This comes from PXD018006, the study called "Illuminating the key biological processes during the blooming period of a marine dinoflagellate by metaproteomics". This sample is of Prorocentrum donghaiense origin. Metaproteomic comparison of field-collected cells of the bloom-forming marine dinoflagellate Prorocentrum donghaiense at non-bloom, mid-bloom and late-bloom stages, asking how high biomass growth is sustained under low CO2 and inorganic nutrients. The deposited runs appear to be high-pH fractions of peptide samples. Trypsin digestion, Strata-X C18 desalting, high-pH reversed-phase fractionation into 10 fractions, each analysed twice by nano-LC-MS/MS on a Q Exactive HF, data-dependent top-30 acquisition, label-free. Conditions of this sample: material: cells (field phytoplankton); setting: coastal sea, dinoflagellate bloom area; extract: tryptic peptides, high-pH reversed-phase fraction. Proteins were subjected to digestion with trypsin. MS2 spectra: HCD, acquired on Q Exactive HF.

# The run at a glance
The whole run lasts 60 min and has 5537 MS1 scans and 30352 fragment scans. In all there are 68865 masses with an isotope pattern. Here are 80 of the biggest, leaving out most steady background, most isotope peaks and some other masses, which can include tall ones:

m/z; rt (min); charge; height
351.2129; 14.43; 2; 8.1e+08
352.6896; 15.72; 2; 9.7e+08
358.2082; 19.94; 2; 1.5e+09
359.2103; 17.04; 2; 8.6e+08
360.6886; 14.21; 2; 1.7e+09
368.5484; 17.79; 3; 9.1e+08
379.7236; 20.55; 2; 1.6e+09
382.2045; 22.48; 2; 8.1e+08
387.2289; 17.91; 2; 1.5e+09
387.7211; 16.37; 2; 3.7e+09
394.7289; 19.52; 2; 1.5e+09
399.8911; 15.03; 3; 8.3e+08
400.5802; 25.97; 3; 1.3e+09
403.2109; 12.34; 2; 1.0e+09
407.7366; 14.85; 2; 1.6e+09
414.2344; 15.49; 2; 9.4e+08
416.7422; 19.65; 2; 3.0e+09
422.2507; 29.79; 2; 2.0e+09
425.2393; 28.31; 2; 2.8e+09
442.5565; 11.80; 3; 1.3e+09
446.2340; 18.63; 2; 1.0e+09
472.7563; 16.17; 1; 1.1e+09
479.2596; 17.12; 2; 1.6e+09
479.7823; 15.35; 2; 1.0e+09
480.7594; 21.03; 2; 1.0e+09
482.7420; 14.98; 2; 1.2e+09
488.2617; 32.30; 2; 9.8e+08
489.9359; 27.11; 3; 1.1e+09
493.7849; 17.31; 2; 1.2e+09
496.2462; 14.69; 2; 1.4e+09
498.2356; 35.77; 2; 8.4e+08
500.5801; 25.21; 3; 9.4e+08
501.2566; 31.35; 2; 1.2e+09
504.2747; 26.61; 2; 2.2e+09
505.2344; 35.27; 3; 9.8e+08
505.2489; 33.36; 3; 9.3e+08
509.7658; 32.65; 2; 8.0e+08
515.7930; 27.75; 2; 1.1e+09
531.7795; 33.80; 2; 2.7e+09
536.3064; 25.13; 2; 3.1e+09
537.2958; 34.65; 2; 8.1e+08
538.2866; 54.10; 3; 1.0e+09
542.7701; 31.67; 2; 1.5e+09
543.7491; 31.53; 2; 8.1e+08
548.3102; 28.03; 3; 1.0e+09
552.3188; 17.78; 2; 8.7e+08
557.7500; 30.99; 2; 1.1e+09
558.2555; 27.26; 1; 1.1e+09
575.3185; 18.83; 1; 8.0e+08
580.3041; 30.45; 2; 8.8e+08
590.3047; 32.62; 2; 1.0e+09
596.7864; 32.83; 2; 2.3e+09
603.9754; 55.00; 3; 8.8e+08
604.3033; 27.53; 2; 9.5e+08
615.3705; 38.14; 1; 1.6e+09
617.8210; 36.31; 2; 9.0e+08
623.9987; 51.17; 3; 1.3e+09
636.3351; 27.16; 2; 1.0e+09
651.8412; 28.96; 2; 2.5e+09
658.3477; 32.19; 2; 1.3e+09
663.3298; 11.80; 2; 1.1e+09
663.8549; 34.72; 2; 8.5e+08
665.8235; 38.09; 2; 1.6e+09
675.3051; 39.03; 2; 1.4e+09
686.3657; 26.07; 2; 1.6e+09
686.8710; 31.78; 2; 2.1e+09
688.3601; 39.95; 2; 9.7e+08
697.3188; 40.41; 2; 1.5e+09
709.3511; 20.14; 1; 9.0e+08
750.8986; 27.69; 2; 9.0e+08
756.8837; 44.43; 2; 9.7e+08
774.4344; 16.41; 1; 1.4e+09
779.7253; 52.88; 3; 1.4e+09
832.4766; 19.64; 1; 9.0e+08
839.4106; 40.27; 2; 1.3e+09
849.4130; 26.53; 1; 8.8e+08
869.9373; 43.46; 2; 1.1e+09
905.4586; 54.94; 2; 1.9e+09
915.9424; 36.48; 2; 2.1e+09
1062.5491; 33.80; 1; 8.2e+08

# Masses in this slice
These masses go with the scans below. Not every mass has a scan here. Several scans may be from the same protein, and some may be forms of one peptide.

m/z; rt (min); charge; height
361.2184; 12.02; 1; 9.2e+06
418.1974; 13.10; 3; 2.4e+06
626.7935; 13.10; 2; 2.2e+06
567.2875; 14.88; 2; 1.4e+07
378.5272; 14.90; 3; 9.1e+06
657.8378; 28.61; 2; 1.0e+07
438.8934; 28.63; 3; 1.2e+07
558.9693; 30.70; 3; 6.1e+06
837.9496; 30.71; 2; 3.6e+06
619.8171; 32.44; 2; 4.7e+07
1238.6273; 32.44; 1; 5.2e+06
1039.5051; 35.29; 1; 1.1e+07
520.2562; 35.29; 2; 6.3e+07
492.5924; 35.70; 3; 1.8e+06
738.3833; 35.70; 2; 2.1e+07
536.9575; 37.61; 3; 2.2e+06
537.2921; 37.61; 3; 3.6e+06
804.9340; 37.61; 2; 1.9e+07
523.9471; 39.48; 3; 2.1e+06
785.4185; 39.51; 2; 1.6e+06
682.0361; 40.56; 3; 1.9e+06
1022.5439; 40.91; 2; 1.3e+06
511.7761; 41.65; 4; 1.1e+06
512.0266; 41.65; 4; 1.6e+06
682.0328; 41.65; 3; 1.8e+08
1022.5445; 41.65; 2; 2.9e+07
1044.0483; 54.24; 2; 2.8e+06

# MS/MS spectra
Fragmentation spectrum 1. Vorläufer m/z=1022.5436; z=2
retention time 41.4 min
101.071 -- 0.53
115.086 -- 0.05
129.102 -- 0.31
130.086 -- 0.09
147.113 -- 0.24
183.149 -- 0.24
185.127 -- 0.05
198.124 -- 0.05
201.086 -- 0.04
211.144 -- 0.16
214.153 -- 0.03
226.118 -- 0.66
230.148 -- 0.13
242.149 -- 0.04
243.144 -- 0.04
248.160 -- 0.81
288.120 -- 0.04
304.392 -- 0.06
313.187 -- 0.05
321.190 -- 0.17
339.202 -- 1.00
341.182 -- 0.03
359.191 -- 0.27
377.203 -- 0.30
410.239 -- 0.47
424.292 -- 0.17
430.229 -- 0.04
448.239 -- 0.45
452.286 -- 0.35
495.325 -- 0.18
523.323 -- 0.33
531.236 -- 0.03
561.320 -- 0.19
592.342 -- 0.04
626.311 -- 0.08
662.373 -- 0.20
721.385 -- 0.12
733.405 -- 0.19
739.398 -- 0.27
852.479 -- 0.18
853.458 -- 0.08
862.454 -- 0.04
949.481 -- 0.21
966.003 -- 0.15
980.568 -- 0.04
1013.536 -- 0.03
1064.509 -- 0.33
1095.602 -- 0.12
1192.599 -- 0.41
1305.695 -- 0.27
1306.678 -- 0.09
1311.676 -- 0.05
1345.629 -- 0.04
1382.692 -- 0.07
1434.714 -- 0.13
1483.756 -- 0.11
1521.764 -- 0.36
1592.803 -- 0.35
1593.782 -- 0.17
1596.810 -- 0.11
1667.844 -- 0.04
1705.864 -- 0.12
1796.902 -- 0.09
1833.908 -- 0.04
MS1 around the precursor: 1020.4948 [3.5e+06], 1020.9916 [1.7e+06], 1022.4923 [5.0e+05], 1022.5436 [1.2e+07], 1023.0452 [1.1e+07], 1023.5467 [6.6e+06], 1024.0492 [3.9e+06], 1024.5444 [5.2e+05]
Peaks accounted for:
| m/z | ion |
|---|---|
| 147.113 | y1 |
| 248.160 | y2 |
| 377.203 | y3 |
| 448.239 | y4 |
| 561.320 | y5 |
| 662.373 | y6 |
| 733.405 | y7 |
| 862.454 | y8 |
| 949.481 | y9 |
| 1064.509 | y10 |
| 1192.599 | y11 |
| 1305.695 | y12 |
| 1434.714 | y13 |
| 1521.764 | y14 |
| 1592.803 | y15 |
| 1705.864 | y16 |
| 853.458 | y16++ |
| 966.003 | y18++ |
| 211.144 | b2 |
| 339.202 | b3 |
| 452.286 | b4 |
| 523.323 | b5 |
| 739.398 | b7 |
| 852.479 | b8 |
| 980.568 | b9 |
| 1095.602 | b10 |
| 1311.676 | b12 |
| 1382.692 | b13 |
| 1483.756 | b14 |
| 1796.902 | b17 |
| 129.102 | y1-H2O |
| 130.086 | y1-NH3 |
| 230.148 | y2-H2O |
| 359.191 | y3-H2O |
| 430.229 | y4-H2O |
| 321.190 | b3-H2O |
| 592.342 | b6-H2O |
| 721.385 | b7-H2O |
| 183.149 | a2 |
| 424.292 | a4 |
| 495.325 | a5 |
| 1013.536 | prec-H2O++ |
| 185.127 | internal LA |
| 198.124 | internal PQ-CO |
| 201.086 | internal EA |
| 214.153 | internal QL-CO |
| 226.118 | internal PQ |
| 242.149 | internal QL |
| 288.120 | internal ASE |
| 313.187 | internal QLA |
| 410.239 | internal PQLA |
| 626.311 | internal PQLASE |
| 101.071 | imm. Q |
Possible identities:
- LPQLASELKDSEATLAETK (secure)
Protein: Uncharacterized protein (PCOR1329_LOCUS33872, A0ABN9SYR4, Prorocentrum cordatum)

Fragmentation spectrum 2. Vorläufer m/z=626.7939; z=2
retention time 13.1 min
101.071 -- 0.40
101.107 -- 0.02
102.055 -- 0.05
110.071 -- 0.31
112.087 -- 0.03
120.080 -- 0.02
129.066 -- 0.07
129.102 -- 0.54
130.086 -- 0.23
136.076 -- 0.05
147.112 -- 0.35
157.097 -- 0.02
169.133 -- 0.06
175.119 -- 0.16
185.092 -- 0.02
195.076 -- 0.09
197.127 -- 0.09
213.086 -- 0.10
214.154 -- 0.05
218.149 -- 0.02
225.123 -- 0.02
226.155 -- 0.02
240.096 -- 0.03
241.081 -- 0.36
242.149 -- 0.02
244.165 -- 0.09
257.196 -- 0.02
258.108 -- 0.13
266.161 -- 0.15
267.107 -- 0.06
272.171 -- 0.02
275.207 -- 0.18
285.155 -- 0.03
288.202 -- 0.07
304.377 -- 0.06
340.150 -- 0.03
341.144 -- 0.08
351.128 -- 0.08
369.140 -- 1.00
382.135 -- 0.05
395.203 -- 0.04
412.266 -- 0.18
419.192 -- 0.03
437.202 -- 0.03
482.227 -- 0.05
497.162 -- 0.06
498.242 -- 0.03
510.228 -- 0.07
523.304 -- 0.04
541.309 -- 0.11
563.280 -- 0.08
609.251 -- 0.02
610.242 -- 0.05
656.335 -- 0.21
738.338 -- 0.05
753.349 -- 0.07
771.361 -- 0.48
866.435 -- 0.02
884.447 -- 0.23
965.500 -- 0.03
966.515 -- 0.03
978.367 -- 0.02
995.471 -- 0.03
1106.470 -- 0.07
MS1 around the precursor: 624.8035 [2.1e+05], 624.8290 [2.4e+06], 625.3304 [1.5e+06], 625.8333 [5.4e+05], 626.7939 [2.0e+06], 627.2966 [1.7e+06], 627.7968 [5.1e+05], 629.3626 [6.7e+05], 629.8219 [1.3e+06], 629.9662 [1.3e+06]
Peaks accounted for:
| m/z | ion |
|---|---|
| 147.112 | y1 |
| 275.207 | y2 |
| 412.266 | y3 |
| 541.309 | y4 |
| 656.335 | y5 |
| 771.361 | y6 |
| 884.447 | y7 |
| 241.081 | b2 |
| 369.140 | b3 |
| 482.227 | b4 |
| 978.367 | b8 |
| 1106.470 | b9 |
| 129.102 | y1-H2O |
| 130.086 | y1-NH3 |
| 257.196 | y2-H2O |
| 523.304 | y4-H2O |
| 753.349 | y6-H2O |
| 866.435 | y7-H2O |
| 995.471 | y8-NH3 |
| 498.242 | y8-NH3++ |
| 351.128 | b3-H2O |
| 213.086 | a2 |
| 341.144 | a3 |
| 214.154 | internal QL-CO |
| 240.096 | internal EQ-H2O |
| 242.149 | internal QL |
| 258.108 | internal EQ |
| 266.161 | internal HK |
| 267.107 | internal EH |
| 382.135 | internal DEH |
| 395.203 | internal EHK |
| 497.162 | internal DDEH |
| 510.228 | internal DEHK |
| 101.071 | imm. Q |
| 101.107 | imm. K |
| 102.055 | imm. E |
| 110.071 | imm. H |
Possible identities:
- [Gln->pyro-Glu]-QEQLDDEHKK (secure)
Protein: Uncharacterized protein (PCOR1329_LOCUS33872, A0ABN9SYR4, Prorocentrum cordatum)

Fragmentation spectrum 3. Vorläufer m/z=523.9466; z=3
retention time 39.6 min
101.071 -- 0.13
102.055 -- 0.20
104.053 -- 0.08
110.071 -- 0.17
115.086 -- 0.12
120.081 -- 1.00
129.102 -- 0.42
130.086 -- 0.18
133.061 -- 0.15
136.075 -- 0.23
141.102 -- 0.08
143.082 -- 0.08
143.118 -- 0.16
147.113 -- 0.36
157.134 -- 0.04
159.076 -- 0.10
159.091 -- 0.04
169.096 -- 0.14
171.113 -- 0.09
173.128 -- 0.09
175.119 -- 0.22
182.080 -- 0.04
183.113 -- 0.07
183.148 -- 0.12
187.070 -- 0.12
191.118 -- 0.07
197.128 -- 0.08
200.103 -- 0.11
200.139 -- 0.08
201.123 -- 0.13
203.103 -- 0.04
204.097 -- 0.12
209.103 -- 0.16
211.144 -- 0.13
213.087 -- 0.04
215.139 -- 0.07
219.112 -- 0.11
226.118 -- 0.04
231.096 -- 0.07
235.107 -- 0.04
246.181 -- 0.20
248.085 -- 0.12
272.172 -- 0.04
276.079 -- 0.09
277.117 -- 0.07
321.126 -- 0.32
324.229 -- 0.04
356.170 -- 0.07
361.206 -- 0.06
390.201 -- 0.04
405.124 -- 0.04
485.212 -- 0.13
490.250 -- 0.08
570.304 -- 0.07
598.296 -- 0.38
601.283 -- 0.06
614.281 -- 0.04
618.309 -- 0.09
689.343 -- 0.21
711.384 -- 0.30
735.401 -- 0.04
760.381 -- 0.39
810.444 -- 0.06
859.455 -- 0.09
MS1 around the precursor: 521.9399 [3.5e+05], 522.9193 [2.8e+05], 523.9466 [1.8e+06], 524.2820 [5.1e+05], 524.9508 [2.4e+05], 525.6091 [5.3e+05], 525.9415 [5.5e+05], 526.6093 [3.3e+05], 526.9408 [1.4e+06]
Peaks accounted for:
| m/z | ion |
|---|---|
| 147.113 | y1 |
| 246.181 | y2 |
| 361.206 | y3 |
| 490.250 | y4 |
| 618.309 | y5 |
| 689.343 | y6 |
| 760.381 | y7 |
| 859.455 | y8 |
| 209.103 | b2 |
| 356.170 | b3 |
| 485.212 | b4 |
| 598.296 | b5 |
| 711.384 | b6 |
| 810.444 | b7 |
| 129.102 | y1-H2O |
| 130.086 | y1-NH3 |
| 601.283 | y5-NH3 |
| 570.304 | a5 |
| 115.086 | internal AA-CO |
| 143.082 | internal AA |
| 143.118 | internal VA-CO |
| 171.113 | internal VA |
| 200.103 | internal AQ |
| 277.117 | internal FE |
| 390.201 | internal FEL |
| 101.071 | imm. Q |
| 102.055 | imm. E |
| 110.071 | imm. H |
| 120.081 | imm. F |
Possible identities:
- AHFELLVAAQEDVK (secure)
Protein: sulfate adenylyltransferase (PCOR1329_LOCUS81251, A0ABN9Y181, Prorocentrum cordatum)

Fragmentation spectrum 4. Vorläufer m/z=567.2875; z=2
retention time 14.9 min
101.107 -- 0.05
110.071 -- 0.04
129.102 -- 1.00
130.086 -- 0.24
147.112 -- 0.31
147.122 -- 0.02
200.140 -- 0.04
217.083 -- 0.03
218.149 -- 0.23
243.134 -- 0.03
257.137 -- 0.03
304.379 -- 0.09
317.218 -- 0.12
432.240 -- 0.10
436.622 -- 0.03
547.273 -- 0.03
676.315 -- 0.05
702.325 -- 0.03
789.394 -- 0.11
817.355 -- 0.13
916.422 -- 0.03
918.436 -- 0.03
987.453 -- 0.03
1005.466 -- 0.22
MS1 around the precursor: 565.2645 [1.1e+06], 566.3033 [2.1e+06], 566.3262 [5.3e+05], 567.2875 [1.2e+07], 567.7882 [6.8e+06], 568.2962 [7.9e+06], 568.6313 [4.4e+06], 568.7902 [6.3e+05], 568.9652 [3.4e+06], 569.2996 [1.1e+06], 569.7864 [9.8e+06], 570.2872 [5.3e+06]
Peaks accounted for:
| m/z | ion |
|---|---|
| 147.112 | y1 |
| 218.149 | y2 |
| 317.218 | y3 |
| 432.240 | y4 |
| 547.273 | y5 |
| 676.315 | y6 |
| 789.394 | y7 |
| 918.436 | y8 |
| 1005.466 | y9 |
| 702.325 | b6 |
| 817.355 | b7 |
| 916.422 | b8 |
| 987.453 | b9 |
| 129.102 | y1-H2O |
| 130.086 | y1-NH3 |
| 200.140 | y2-H2O |
| 101.107 | a1 |
| 217.083 | internal SE |
| 243.134 | internal EL |
Possible identities:
- KSELEDDVAK (secure)
Protein: Uncharacterized protein (PCOR1329_LOCUS49205, A0ABN9UJZ4, Prorocentrum cordatum)

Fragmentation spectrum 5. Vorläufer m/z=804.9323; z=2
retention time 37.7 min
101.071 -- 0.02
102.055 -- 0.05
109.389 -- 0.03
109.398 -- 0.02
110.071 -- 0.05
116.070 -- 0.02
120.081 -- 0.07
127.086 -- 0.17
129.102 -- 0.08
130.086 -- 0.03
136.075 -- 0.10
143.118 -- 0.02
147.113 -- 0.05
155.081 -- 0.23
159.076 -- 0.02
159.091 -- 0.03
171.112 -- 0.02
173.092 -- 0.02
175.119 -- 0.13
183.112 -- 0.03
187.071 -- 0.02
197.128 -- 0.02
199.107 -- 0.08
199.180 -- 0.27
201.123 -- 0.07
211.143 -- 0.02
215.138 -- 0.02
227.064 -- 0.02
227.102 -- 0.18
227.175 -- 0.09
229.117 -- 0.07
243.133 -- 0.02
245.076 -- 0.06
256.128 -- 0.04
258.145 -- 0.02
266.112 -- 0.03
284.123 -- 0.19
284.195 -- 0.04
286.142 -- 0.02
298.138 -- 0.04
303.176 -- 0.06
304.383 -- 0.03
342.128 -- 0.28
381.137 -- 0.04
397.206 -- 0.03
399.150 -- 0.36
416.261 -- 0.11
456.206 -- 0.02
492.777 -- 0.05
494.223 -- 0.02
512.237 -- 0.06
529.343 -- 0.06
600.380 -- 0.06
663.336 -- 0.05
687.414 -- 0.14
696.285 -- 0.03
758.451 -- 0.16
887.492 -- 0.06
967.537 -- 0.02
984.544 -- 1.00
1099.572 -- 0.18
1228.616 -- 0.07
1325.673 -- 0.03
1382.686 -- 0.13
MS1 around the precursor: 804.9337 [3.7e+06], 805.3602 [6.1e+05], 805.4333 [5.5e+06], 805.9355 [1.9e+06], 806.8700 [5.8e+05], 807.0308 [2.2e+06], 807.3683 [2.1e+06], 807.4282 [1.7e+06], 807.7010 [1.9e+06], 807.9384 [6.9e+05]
Peaks accounted for:
| m/z | ion |
|---|---|
| 175.119 | y1 |
| 303.176 | y2 |
| 416.261 | y3 |
| 529.343 | y4 |
| 600.380 | y5 |
| 687.414 | y6 |
| 758.451 | y7 |
| 887.492 | y8 |
| 984.544 | y9 |
| 492.777 | y9++ |
| 1099.572 | y10 |
| 1228.616 | y11 |
| 1325.673 | y12 |
| 663.336 | y12++ |
| 1382.686 | y13 |
| 227.175 | b2 |
| 284.195 | b3 |
| 199.180 | a2 |
| 127.086 | internal GP-CO |
| 143.118 | internal LG-CO |
| 155.081 | internal GP |
| 159.076 | internal AS |
| 171.112 | internal LG |
| 199.107 | internal PE-CO |
| 227.064 | internal ED-H2O |
| 227.102 | internal PE |
| 245.076 | internal ED |
| 266.112 | internal GPE-H2O |
| 284.123 | internal GPE |
| 298.138 | internal PEA |
| 342.128 | internal PED |
| 397.206 | internal LGPE |
| 399.150 | internal GPED |
| 456.206 | internal PEASA |
| 101.071 | imm. Q |
| 102.055 | imm. E |
Possible identities:
- ILGPEDPEASAILQR (secure)
Protein: Dihydrolipoyl dehydrogenase (PCOR1329_LOCUS45408, A0ABN9U6T1, Prorocentrum cordatum)

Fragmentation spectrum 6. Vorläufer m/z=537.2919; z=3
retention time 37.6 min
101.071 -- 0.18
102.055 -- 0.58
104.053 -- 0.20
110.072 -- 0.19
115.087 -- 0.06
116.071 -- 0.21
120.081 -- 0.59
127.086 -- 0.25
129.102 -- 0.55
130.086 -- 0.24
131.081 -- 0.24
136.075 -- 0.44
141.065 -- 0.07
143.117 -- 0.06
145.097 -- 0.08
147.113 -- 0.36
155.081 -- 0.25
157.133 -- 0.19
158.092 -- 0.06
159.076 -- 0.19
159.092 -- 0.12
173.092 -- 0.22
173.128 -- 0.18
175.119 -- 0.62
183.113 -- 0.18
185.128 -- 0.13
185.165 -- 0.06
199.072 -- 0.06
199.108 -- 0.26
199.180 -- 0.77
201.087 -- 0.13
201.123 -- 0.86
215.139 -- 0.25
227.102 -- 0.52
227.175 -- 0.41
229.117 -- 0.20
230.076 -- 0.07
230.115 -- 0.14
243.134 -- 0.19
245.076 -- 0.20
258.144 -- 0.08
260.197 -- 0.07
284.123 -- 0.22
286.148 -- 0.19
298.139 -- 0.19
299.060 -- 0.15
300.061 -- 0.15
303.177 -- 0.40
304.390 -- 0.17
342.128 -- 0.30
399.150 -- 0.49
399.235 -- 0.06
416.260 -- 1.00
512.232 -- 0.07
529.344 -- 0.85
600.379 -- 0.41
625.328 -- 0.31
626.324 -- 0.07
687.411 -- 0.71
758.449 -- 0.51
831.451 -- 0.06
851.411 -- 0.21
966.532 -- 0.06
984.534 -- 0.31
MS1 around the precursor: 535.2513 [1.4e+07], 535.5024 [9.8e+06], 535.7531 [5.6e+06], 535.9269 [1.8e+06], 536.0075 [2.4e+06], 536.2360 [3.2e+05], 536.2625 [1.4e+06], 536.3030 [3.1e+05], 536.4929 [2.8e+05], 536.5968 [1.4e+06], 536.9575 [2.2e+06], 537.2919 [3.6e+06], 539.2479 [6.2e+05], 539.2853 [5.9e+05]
Peaks accounted for:
| m/z | ion |
|---|---|
| 175.119 | y1 |
| 303.177 | y2 |
| 416.260 | y3 |
| 529.344 | y4 |
| 600.379 | y5 |
| 687.411 | y6 |
| 758.449 | y7 |
| 984.534 | y9 |
| 227.175 | b2 |
| 625.328 | b6 |
| 851.411 | b8 |
| 158.092 | y1-NH3 |
| 286.148 | y2-NH3 |
| 399.235 | y3-NH3 |
| 966.532 | y9-H2O |
| 199.180 | a2 |
| 284.123 | internal GPE |
| 298.139 | internal PEA |
| 342.128 | internal PED |
| 399.150 | internal GPED |
| 101.071 | imm. Q |
| 102.055 | imm. E |
Possible identities:
- ILGPEDPEASAILQR at M+1 (secure)
Protein: Dihydrolipoyl dehydrogenase (PCOR1329_LOCUS45408, A0ABN9U6T1, Prorocentrum cordatum)

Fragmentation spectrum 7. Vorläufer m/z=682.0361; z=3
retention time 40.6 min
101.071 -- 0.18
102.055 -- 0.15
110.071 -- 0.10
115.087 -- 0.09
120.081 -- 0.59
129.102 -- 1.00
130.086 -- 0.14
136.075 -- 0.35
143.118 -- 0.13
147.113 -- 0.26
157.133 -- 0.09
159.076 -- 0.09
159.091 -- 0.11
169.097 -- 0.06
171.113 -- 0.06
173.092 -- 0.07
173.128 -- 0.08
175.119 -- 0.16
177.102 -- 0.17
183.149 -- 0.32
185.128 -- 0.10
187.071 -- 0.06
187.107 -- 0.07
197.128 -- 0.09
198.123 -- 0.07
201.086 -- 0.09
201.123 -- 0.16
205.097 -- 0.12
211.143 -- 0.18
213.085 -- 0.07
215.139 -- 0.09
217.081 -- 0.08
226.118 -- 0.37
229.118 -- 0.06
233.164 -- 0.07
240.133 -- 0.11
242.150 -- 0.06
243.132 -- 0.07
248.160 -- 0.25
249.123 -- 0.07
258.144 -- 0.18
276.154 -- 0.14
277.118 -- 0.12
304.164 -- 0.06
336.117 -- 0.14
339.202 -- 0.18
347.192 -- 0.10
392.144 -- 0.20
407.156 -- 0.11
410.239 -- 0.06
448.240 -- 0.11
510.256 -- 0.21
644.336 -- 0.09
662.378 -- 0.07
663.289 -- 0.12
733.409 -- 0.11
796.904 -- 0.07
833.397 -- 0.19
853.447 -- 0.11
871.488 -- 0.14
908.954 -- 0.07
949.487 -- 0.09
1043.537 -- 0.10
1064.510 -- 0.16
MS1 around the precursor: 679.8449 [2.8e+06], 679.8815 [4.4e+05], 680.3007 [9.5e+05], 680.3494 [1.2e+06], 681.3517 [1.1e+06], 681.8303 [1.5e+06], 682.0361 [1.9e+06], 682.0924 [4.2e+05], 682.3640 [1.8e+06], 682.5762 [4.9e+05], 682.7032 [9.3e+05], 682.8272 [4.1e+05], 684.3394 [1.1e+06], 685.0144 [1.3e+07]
The same neutral mass as scan 1, at another charge. Shared peaks include scan 1's y1, y2, y4, y6, y7, y9, y10 and y16++.
Peaks accounted for:
| m/z | ion |
|---|---|
| 147.113 | y1 |
| 248.160 | y2 |
| 448.240 | y4 |
| 662.378 | y6 |
| 733.409 | y7 |
| 949.487 | y9 |
| 1064.510 | y10 |
| 796.904 | y15++ |
| 853.447 | y16++ |
| 211.143 | b2 |
| 339.202 | b3 |
| 129.102 | y1-H2O |
| 130.086 | y1-NH3 |
| 644.336 | y12-H2O++ |
| 908.954 | y17-NH3++ |
| 183.149 | a2 |
| 410.239 | internal PQLA |
| 101.071 | imm. Q |
| 102.055 | imm. E |
Possible identities:
- LPQLASELKDSEATLAETK (probable)
Protein: Uncharacterized protein (PCOR1329_LOCUS33872, A0ABN9SYR4, Prorocentrum cordatum)

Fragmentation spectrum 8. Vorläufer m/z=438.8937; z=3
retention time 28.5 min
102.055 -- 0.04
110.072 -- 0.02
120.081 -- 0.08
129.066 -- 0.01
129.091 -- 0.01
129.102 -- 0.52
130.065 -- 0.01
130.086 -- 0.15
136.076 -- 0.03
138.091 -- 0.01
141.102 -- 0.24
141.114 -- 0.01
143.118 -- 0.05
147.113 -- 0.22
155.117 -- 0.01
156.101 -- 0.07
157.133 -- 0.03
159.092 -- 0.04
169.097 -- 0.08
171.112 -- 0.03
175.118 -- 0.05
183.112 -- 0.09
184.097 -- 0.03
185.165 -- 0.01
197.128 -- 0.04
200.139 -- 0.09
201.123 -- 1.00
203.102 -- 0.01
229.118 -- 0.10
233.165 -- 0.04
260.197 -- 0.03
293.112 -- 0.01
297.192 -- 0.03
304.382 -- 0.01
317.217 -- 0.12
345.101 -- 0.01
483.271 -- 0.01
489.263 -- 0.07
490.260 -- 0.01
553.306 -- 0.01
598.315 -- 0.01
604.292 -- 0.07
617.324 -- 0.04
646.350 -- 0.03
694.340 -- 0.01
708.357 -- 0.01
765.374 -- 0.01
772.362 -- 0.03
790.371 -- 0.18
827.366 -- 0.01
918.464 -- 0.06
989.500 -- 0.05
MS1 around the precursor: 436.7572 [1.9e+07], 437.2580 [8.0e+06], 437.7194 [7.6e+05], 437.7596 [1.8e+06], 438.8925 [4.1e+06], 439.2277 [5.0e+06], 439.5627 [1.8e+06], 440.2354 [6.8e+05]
Peaks accounted for:
| m/z | ion |
|---|---|
| 147.113 | y1 |
| 260.197 | y2 |
| 317.217 | y3 |
| 489.263 | y5 |
| 604.292 | y6 |
| 790.371 | y7 |
| 918.464 | y8 |
| 989.500 | y9 |
| 229.118 | b2 |
| 129.102 | y1-H2O |
| 130.086 | y1-NH3 |
| 772.362 | y7-H2O |
| 201.123 | a2 |
| 141.102 | internal PA-CO |
| 143.118 | internal GI-CO |
| 169.097 | internal PA |
| 171.112 | internal GI |
| 200.139 | internal AK |
| 297.192 | internal PAK |
| 345.101 | internal DGDG |
| 483.271 | internal PAKW |
| 159.092 | imm. W |
Possible identities:
- DLPAKWDGDGIK (secure)
Protein: Uncharacterized protein (PCOR1329_LOCUS39693, A0ABN9TLI3, Prorocentrum cordatum)

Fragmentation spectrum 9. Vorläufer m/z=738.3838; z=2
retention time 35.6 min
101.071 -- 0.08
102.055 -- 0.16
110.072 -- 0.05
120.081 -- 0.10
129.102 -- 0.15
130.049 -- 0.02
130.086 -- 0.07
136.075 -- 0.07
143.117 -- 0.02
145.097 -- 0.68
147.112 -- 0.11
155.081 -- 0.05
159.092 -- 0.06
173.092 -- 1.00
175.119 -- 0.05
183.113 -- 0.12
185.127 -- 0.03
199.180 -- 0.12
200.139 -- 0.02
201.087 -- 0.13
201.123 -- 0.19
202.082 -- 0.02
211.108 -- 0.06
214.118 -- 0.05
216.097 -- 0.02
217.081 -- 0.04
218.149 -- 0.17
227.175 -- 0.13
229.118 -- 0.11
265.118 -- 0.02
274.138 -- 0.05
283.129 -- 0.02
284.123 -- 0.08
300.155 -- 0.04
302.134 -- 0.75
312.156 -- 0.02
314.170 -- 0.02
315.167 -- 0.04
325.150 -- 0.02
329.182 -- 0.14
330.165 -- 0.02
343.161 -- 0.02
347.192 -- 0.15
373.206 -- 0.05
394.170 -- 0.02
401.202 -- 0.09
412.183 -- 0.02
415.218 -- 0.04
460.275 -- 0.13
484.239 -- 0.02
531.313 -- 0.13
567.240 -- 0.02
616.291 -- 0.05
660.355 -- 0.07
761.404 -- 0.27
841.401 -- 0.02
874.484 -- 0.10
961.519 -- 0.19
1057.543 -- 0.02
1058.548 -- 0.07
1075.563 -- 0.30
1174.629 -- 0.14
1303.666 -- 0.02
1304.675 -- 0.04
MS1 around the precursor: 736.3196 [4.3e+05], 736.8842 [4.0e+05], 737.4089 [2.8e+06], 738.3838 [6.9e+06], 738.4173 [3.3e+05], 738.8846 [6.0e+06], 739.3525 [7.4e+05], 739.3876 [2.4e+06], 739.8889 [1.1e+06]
Peaks accounted for:
| m/z | ion |
|---|---|
| 147.112 | y1 |
| 218.149 | y2 |
| 347.192 | y3 |
| 460.275 | y4 |
| 531.313 | y5 |
| 660.355 | y6 |
| 761.404 | y7 |
| 874.484 | y8 |
| 961.519 | y9 |
| 1075.563 | y10 |
| 1174.629 | y11 |
| 1303.666 | y12 |
| 173.092 | b2 |
| 302.134 | b3 |
| 401.202 | b4 |
| 129.102 | y1-H2O |
| 130.086 | y1-NH3 |
| 200.139 | y2-H2O |
| 201.123 | y2-NH3 |
| 329.182 | y3-H2O |
| 330.165 | y3-NH3 |
| 1057.543 | y10-H2O |
| 155.081 | b2-H2O |
| 284.123 | b3-H2O |
| 145.097 | a2 |
| 274.138 | a3 |
| 373.206 | a4 |
| 185.127 | internal AI |
| 201.087 | internal AE |
| 202.082 | internal NS |
| 211.108 | internal EV-H2O |
| 214.118 | internal VN |
| 229.118 | internal EV |
| 300.155 | internal AEV |
| 314.170 | internal EAI |
| 315.167 | internal NSL |
| 325.150 | internal EVN-H2O |
| 343.161 | internal EVN |
| 415.218 | internal LTEA |
| 102.055 | imm. E |
Possible identities:
- TAEVNSLTEAIEAK (secure)
Protein: Uncharacterized protein (PCOR1329_LOCUS33872, A0ABN9SYR4, Prorocentrum cordatum)

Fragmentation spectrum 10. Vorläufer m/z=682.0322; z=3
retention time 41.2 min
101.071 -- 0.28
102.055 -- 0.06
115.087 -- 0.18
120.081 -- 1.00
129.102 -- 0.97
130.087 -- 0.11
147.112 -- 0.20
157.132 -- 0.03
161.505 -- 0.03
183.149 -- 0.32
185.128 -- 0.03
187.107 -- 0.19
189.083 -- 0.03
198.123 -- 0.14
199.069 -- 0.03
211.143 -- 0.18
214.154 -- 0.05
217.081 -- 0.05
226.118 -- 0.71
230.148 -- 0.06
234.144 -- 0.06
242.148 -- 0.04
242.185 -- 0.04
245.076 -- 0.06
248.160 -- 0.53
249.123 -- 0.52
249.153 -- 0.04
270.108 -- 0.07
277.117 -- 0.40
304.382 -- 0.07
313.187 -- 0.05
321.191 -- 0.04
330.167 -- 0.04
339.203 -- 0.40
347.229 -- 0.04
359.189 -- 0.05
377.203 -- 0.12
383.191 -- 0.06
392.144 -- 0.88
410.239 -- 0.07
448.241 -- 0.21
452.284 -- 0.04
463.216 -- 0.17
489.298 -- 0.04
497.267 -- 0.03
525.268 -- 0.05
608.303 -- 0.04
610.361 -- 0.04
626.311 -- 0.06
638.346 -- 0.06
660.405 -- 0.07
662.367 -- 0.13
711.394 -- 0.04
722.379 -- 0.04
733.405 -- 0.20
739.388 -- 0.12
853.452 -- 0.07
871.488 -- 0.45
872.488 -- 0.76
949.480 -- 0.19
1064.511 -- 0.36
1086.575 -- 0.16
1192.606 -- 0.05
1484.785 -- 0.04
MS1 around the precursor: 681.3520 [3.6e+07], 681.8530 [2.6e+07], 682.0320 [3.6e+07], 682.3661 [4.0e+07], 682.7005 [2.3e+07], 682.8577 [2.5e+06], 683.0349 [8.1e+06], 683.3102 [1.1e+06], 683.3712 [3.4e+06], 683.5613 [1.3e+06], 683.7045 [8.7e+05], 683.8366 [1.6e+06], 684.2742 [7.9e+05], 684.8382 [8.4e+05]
Same neutral mass as scan 1, in a different charge state and at about the same time. The peaks in common include that scan's y3, y4, y6, y7, y9, y10, y11 and y16++.
Peaks accounted for:
| m/z | ion |
|---|---|
| 147.112 | y1 |
| 248.160 | y2 |
| 377.203 | y3 |
| 448.241 | y4 |
| 662.367 | y6 |
| 733.405 | y7 |
| 949.480 | y9 |
| 1064.511 | y10 |
| 1192.606 | y11 |
| 853.452 | y16++ |
| 211.143 | b2 |
| 339.203 | b3 |
| 452.284 | b4 |
| 610.361 | b6 |
| 739.388 | b7 |
| 129.102 | y1-H2O |
| 130.087 | y1-NH3 |
| 230.148 | y2-H2O |
| 359.189 | y3-H2O |
| 321.191 | b3-H2O |
| 722.379 | b7-NH3 |
| 183.149 | a2 |
| 313.187 | internal QLA |
| 330.167 | internal SEL |
| 410.239 | internal PQLA |
| 626.311 | internal PQLASE |
| 101.071 | imm. Q |
| 102.055 | imm. E |
Possible identities:
- LPQLASELKDSEATLAETK (secure)
Protein: Uncharacterized protein (PCOR1329_LOCUS33872, A0ABN9SYR4, Prorocentrum cordatum)

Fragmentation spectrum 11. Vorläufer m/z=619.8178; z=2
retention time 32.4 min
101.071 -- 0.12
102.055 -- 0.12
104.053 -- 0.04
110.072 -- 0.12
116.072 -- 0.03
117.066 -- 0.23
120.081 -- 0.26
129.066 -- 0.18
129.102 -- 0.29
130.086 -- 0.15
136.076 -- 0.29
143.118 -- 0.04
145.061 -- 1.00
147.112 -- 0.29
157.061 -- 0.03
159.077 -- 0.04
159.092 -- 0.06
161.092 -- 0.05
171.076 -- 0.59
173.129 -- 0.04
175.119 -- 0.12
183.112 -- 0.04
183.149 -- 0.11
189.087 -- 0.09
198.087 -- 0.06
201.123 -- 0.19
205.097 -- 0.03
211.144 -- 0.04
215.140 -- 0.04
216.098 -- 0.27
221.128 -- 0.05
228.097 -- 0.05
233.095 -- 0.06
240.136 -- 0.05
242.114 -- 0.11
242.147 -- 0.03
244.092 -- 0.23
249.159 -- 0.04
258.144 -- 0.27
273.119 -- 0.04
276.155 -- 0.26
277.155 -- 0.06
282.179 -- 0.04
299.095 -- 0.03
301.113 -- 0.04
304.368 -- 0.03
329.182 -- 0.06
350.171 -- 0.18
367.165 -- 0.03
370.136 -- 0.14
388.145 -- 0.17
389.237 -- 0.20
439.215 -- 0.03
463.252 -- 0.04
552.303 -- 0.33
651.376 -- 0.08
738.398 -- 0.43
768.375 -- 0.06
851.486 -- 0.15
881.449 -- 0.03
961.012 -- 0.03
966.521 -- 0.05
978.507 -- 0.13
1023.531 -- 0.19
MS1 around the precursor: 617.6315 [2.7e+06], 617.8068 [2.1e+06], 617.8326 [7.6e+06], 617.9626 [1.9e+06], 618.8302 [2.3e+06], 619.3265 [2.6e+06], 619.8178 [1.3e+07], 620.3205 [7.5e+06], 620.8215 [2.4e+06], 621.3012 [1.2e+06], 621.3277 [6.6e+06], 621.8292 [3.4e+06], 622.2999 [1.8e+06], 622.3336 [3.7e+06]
Peaks accounted for:
| m/z | ion |
|---|---|
| 147.112 | y1 |
| 276.155 | y2 |
| 389.237 | y3 |
| 552.303 | y4 |
| 651.376 | y5 |
| 738.398 | y6 |
| 851.486 | y7 |
| 966.521 | y8 |
| 1023.531 | y9 |
| 145.061 | b2 |
| 216.098 | b3 |
| 273.119 | b4 |
| 388.145 | b5 |
| 129.102 | y1-H2O |
| 130.086 | y1-NH3 |
| 258.144 | y2-H2O |
| 198.087 | b3-H2O |
| 370.136 | b5-H2O |
| 117.066 | a2 |
| 101.071 | internal GA-CO |
| 129.066 | internal GA |
| 173.129 | internal IS-CO |
| 183.112 | internal IS-H2O |
| 201.123 | internal IS |
| 244.092 | internal AGD |
| 249.159 | internal YI-CO |
| 277.155 | internal YI |
| 301.113 | internal GAGD |
| 350.171 | internal SVY |
| 463.252 | internal ISVY |
| 102.055 | imm. E |
| 136.076 | imm. Y |
Possible identities:
- SGAGDISVYIEK (secure)
Protein: Uncharacterized protein (PMIC02512_LOCUS457, A0A7S2X445, Prorocentrum micans)

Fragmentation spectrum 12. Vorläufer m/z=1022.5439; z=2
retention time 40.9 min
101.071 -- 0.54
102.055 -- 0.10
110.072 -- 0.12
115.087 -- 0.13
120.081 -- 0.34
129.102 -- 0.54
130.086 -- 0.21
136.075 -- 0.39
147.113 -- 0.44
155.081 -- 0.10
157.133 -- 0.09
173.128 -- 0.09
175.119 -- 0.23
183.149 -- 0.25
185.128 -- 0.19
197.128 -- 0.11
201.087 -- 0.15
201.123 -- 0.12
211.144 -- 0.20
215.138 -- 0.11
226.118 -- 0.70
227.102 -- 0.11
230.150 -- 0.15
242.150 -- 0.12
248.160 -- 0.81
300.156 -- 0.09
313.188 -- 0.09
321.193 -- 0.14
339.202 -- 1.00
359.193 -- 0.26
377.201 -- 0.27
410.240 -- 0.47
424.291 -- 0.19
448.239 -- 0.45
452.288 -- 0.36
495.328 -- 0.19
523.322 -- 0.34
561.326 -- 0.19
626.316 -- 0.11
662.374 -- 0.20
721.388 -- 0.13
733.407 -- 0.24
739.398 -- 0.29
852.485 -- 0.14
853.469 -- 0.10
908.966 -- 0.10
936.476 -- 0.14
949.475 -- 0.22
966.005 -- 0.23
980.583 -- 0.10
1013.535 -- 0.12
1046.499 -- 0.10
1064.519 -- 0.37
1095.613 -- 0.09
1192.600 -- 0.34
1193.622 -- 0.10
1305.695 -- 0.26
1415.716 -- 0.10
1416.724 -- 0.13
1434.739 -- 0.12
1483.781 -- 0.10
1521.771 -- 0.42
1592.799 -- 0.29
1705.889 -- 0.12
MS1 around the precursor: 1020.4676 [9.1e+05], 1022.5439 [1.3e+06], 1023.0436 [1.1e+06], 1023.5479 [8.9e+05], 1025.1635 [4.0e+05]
Same precursor as scan 1. Shared peaks include that scan's y10, y11, y12, y13, y14, y15, y16 and y18++.
Peaks accounted for:
| m/z | ion |
|---|---|
| 147.113 | y1 |
| 248.160 | y2 |
| 377.201 | y3 |
| 448.239 | y4 |
| 561.326 | y5 |
| 662.374 | y6 |
| 733.407 | y7 |
| 949.475 | y9 |
| 1064.519 | y10 |
| 1192.600 | y11 |
| 1305.695 | y12 |
| 1434.739 | y13 |
| 1521.771 | y14 |
| 1592.799 | y15 |
| 1705.889 | y16 |
| 966.005 | y18++ |
| 211.144 | b2 |
| 339.202 | b3 |
| 452.288 | b4 |
| 523.322 | b5 |
| 739.398 | b7 |
| 852.485 | b8 |
| 980.583 | b9 |
| 1095.613 | b10 |
| 1483.781 | b14 |
| 129.102 | y1-H2O |
| 130.086 | y1-NH3 |
| 230.150 | y2-H2O |
| 359.193 | y3-H2O |
| 1046.499 | y10-H2O |
| 1416.724 | y13-H2O |
| 908.966 | y17-NH3++ |
| 321.193 | b3-H2O |
| 721.388 | b7-H2O |
| 183.149 | a2 |
| 424.291 | a4 |
| 495.328 | a5 |
| 1013.535 | prec-H2O++ |
| 157.133 | internal LA-CO |
| 185.128 | internal LA |
| 197.128 | internal TL-H2O |
| 201.087 | internal EA |
| 215.138 | internal TL |
| 226.118 | internal PQ |
| 242.150 | internal QL |
| 313.188 | internal QLA |
| 410.240 | internal PQLA |
| 626.316 | internal PQLASE |
| 101.071 | imm. Q |
| 102.055 | imm. E |
Possible identities:
- LPQLASELKDSEATLAETK (secure)
Protein: Uncharacterized protein (PCOR1329_LOCUS33872, A0ABN9SYR4, Prorocentrum cordatum)

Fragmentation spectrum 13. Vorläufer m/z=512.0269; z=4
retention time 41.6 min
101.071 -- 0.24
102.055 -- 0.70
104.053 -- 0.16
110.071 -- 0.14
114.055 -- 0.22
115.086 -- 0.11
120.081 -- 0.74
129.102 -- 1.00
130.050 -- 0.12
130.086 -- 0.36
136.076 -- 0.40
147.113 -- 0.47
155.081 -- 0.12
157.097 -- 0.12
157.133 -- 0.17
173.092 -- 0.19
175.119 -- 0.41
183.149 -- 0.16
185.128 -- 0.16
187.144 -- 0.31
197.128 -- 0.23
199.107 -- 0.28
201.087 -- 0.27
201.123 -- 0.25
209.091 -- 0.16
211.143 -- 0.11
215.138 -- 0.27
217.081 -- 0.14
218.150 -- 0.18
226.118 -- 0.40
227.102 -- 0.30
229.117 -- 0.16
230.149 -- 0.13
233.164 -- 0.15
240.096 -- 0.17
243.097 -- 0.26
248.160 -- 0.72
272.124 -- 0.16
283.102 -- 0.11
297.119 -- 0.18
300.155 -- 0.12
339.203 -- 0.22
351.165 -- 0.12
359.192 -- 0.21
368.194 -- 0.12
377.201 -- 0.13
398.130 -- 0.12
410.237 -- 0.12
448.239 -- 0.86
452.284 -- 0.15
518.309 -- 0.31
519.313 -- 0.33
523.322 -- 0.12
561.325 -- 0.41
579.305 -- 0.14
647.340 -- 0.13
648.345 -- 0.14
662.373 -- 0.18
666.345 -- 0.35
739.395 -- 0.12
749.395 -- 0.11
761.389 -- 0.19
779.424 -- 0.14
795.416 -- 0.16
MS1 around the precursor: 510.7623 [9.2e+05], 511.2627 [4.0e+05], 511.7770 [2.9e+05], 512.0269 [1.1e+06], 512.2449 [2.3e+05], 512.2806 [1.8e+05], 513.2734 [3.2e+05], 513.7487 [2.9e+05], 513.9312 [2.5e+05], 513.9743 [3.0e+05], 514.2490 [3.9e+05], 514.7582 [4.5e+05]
Peaks accounted for:
| m/z | ion |
|---|---|
| 147.113 | y1 |
| 248.160 | y2 |
| 377.201 | y3 |
| 448.239 | y4 |
| 561.325 | y5 |
| 662.373 | y6 |
| 761.389 | y14++ |
| 211.143 | b2 |
| 339.203 | b3 |
| 452.284 | b4 |
| 523.322 | b5 |
| 739.395 | b7 |
| 129.102 | y1-H2O |
| 130.086 | y1-NH3 |
| 230.149 | y2-H2O |
| 359.192 | y3-H2O |
| 647.340 | b12-H2O++ |
| 183.149 | a2 |
| 410.237 | internal PQLA |
| 101.071 | imm. Q |
| 102.055 | imm. E |
Possible identities:
- LPQLASELKDSEATLAETK at M+1 (secure)
Protein: Uncharacterized protein (PCOR1329_LOCUS33872, A0ABN9SYR4, Prorocentrum cordatum)

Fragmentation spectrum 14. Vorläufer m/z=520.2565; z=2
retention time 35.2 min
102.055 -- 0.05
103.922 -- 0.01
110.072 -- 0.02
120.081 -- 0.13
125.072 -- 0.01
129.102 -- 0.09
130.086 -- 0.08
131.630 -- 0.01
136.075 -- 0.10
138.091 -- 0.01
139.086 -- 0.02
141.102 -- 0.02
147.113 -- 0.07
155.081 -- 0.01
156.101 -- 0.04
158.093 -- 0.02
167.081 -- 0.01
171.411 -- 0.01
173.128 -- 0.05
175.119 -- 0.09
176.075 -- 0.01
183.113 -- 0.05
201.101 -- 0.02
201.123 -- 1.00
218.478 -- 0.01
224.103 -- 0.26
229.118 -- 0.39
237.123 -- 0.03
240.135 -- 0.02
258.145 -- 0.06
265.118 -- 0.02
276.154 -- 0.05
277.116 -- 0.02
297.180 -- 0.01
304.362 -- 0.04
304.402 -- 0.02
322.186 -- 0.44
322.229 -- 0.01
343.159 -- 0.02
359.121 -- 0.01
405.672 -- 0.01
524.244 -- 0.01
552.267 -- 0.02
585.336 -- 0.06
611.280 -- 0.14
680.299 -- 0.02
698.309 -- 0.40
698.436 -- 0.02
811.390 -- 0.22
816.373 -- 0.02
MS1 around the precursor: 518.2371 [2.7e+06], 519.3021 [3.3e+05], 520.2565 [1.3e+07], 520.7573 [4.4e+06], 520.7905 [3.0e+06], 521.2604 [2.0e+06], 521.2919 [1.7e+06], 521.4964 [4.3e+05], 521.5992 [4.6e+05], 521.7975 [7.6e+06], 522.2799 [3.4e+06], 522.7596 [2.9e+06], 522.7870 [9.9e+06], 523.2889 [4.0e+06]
Peaks accounted for:
| m/z | ion |
|---|---|
| 175.119 | y1 |
| 322.186 | y2 |
| 524.244 | y4 |
| 611.280 | y5 |
| 698.309 | y6 |
| 811.390 | y7 |
| 229.118 | b2 |
| 158.093 | y1-NH3 |
| 680.299 | y6-H2O |
| 201.123 | a2 |
| 120.081 | imm. F |
Possible identities:
- DLLSSSDFR (probable)
Protein: GUN4-like domain-containing protein (PCOR1329_LOCUS51696, A0ABN9UW68, Prorocentrum cordatum)

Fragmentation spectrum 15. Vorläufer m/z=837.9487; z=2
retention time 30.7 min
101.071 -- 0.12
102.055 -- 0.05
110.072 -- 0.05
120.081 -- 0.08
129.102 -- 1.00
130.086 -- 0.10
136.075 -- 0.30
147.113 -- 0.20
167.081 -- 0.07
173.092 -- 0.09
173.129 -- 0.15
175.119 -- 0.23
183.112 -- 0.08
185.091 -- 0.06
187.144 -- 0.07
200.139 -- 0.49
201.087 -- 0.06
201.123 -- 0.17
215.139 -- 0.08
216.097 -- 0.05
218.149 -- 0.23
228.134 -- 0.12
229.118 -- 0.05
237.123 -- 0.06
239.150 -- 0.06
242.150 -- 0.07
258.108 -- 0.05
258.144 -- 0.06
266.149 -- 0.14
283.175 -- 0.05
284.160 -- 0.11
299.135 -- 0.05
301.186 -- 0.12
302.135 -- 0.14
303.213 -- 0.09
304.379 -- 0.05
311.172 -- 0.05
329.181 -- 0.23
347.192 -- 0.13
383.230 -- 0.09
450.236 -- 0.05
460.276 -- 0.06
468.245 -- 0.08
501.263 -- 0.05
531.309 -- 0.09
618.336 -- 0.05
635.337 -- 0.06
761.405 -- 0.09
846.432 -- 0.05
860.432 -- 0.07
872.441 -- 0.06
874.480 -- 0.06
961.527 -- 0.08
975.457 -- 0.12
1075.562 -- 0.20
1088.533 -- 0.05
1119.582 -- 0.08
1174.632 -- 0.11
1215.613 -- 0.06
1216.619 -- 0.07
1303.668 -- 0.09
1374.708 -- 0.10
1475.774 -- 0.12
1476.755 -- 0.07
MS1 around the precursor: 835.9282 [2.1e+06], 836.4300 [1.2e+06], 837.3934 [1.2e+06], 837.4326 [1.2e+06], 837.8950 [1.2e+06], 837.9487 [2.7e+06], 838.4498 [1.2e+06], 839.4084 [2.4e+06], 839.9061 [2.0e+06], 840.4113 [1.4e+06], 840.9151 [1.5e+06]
Against scan 9, this peptide measures about 199.13 Da heavier. Shared peaks include scan 9's y4, y5, y7, y8, y9, y10, y11 and y12. Shifted by that mass: that scan's b3 to 501.263 (b5 here).
Peaks accounted for:
| m/z | ion |
|---|---|
| 147.113 | y1 |
| 218.149 | y2 |
| 347.192 | y3 |
| 460.276 | y4 |
| 531.309 | y5 |
| 761.405 | y7 |
| 874.480 | y8 |
| 961.527 | y9 |
| 1075.562 | y10 |
| 1174.632 | y11 |
| 1303.668 | y12 |
| 1374.708 | y13 |
| 1475.774 | y14 |
| 200.139 | b2 |
| 301.186 | b3 |
| 501.263 | b5 |
| 1215.613 | b12 |
| 129.102 | y1-H2O |
| 130.086 | y1-NH3 |
| 201.123 | y2-NH3 |
| 329.181 | y3-H2O |
| 183.112 | b2-NH3 |
| 283.175 | b3-H2O |
| 284.160 | b3-NH3 |
| 173.092 | internal TA |
| 187.144 | internal LT-CO |
| 201.087 | internal AE |
| 215.139 | internal LT |
| 229.118 | internal EV |
| 302.135 | internal TAE |
| 102.055 | imm. E |
| 1216.619 | b12 iso1 |
Possible identities:
- AKTAEVNSLTEAIEAK (secure)
Protein: Uncharacterized protein (PCOR1329_LOCUS33872, A0ABN9SYR4, Prorocentrum cordatum)

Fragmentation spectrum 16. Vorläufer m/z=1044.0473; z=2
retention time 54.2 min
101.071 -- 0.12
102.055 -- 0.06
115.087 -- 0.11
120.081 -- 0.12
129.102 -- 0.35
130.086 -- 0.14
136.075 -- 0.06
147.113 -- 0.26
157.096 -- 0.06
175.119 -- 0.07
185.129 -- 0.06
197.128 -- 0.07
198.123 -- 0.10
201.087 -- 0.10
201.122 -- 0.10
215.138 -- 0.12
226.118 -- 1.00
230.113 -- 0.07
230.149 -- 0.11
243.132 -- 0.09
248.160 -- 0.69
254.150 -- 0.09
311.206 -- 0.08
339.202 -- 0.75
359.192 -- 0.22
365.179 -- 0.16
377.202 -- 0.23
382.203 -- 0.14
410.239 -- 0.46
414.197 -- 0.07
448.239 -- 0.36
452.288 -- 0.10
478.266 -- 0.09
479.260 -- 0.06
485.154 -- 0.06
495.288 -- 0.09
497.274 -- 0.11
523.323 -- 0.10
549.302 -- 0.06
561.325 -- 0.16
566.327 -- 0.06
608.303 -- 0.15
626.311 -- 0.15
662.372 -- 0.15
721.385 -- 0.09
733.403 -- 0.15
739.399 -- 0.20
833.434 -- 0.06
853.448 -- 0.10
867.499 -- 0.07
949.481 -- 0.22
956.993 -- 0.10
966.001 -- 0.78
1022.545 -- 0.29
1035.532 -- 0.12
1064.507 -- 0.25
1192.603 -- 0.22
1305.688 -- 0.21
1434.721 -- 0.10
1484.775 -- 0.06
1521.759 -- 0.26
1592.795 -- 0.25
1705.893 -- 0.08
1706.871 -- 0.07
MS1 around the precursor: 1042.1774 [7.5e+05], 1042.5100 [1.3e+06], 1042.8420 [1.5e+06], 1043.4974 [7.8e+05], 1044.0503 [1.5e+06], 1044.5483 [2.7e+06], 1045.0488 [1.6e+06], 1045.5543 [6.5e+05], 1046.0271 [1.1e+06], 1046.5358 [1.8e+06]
Compared with scan 7, the neutral mass is about 42.99 Da heavier. Shared peaks include that scan's y1, y2, y4, y6, y7, y9, y10 and y16++. Shifted by that mass: that scan's b3 to 382.203.
Peaks accounted for:
| m/z | ion |
|---|---|
| 147.113 | y1 |
| 248.160 | y2 |
| 377.202 | y3 |
| 448.239 | y4 |
| 561.325 | y5 |
| 662.372 | y6 |
| 733.403 | y7 |
| 949.481 | y9 |
| 1064.507 | y10 |
| 1192.603 | y11 |
| 1305.688 | y12 |
| 1434.721 | y13 |
| 1521.759 | y14 |
| 1592.795 | y15 |
| 1705.893 | y16 |
| 853.448 | y16++ |
| 966.001 | y18++ |
| 157.096 | b1 |
| 254.150 | b2 |
| 382.203 | b3 |
| 495.288 | b4 |
| 566.327 | b5 |
| 130.086 | y1-NH3 |
| 230.149 | y2-H2O |
| 359.192 | y3-H2O |
| 956.993 | y18-H2O++ |
| 365.179 | b3-NH3 |
| 478.266 | b4-NH3 |
| 549.302 | b5-NH3 |
| 129.102 | a1 |
| 1035.532 | prec-NH3++ |
| 185.129 | internal LA |
| 197.128 | internal TL-H2O |
| 198.123 | internal PQ-CO |
| 201.087 | internal EA |
| 215.138 | internal TL |
| 226.118 | internal PQ |
| 243.132 | internal EL |
| 339.202 | internal PQL |
| 410.239 | internal PQLA |
| 497.274 | internal PQLAS |
| 626.311 | internal PQLASE |
| 101.071 | imm. Q |
| 102.055 | imm. E |
Possible identities:
- [Carbamyl]-LPQLASELKDSEATLAETK (favoured)
Protein: Uncharacterized protein (PCOR1329_LOCUS33872, A0ABN9SYR4, Prorocentrum cordatum), if the peptide is right

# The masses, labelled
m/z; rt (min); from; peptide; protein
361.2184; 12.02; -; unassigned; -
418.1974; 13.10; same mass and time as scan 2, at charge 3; [Gln->pyro-Glu]-QEQLDDEHKK; Uncharacterized protein (A0ABN9SYR4)
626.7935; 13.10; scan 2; [Gln->pyro-Glu]-QEQLDDEHKK; Uncharacterized protein (A0ABN9SYR4)
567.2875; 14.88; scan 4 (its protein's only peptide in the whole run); KSELEDDVAK; Uncharacterized protein (A0ABN9UJZ4) (rests on one peptide)
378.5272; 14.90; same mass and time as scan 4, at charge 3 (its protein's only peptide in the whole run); KSELEDDVAK; Uncharacterized protein (A0ABN9UJZ4) (rests on one peptide)
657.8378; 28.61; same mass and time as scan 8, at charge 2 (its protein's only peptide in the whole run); DLPAKWDGDGIK; Uncharacterized protein (A0ABN9TLI3) (rests on one peptide)
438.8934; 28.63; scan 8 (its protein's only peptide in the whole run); DLPAKWDGDGIK; Uncharacterized protein (A0ABN9TLI3) (rests on one peptide)
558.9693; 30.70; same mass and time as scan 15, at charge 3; AKTAEVNSLTEAIEAK; Uncharacterized protein (A0ABN9SYR4)
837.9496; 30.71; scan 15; AKTAEVNSLTEAIEAK; Uncharacterized protein (A0ABN9SYR4)
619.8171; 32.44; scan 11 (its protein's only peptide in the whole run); SGAGDISVYIEK; Uncharacterized protein (A0A7S2X445) (rests on one peptide)
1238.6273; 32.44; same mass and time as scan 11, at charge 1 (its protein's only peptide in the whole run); SGAGDISVYIEK; Uncharacterized protein (A0A7S2X445) (rests on one peptide)
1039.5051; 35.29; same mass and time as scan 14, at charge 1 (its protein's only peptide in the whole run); DLLSSSDFR; GUN4-like domain-containing protein (A0ABN9UW68) (rests on one peptide)
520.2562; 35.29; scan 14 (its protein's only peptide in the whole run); DLLSSSDFR; GUN4-like domain-containing protein (A0ABN9UW68) (rests on one peptide)
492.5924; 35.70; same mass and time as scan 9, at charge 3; TAEVNSLTEAIEAK; Uncharacterized protein (A0ABN9SYR4)
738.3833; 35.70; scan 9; TAEVNSLTEAIEAK; Uncharacterized protein (A0ABN9SYR4)
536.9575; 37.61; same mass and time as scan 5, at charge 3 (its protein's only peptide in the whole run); ILGPEDPEASAILQR; Dihydrolipoyl dehydrogenase (A0ABN9U6T1) (rests on one peptide)
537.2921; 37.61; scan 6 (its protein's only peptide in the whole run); ILGPEDPEASAILQR at M+1; Dihydrolipoyl dehydrogenase (A0ABN9U6T1) (rests on one peptide)
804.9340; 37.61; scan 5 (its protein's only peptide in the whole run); ILGPEDPEASAILQR; Dihydrolipoyl dehydrogenase (A0ABN9U6T1) (rests on one peptide)
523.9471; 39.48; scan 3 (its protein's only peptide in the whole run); AHFELLVAAQEDVK; sulfate adenylyltransferase (A0ABN9Y181) (rests on one peptide)
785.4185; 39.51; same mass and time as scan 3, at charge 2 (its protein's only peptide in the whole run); AHFELLVAAQEDVK; sulfate adenylyltransferase (A0ABN9Y181) (rests on one peptide)
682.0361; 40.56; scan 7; LPQLASELKDSEATLAETK; Uncharacterized protein (A0ABN9SYR4)
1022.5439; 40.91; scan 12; LPQLASELKDSEATLAETK; Uncharacterized protein (A0ABN9SYR4)
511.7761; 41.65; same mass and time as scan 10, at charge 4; LPQLASELKDSEATLAETK; Uncharacterized protein (A0ABN9SYR4)
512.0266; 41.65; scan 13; LPQLASELKDSEATLAETK at M+1; Uncharacterized protein (A0ABN9SYR4)
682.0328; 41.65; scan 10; LPQLASELKDSEATLAETK; Uncharacterized protein (A0ABN9SYR4)
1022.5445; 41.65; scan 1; LPQLASELKDSEATLAETK; Uncharacterized protein (A0ABN9SYR4)
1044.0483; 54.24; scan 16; [Carbamyl]-LPQLASELKDSEATLAETK (uncertain); Uncharacterized protein (A0ABN9SYR4), if the peptide is right

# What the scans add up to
- Scans 1, 2, 7, 9, 10, 12, 13 and 15: 4 peptides of Uncharacterized protein (PCOR1329_LOCUS33872, A0ABN9SYR4, Prorocentrum cordatum). These scans cover residues 110-128, 272-287 and 436-445 of its 757 residues. Scan 16 may belong here too.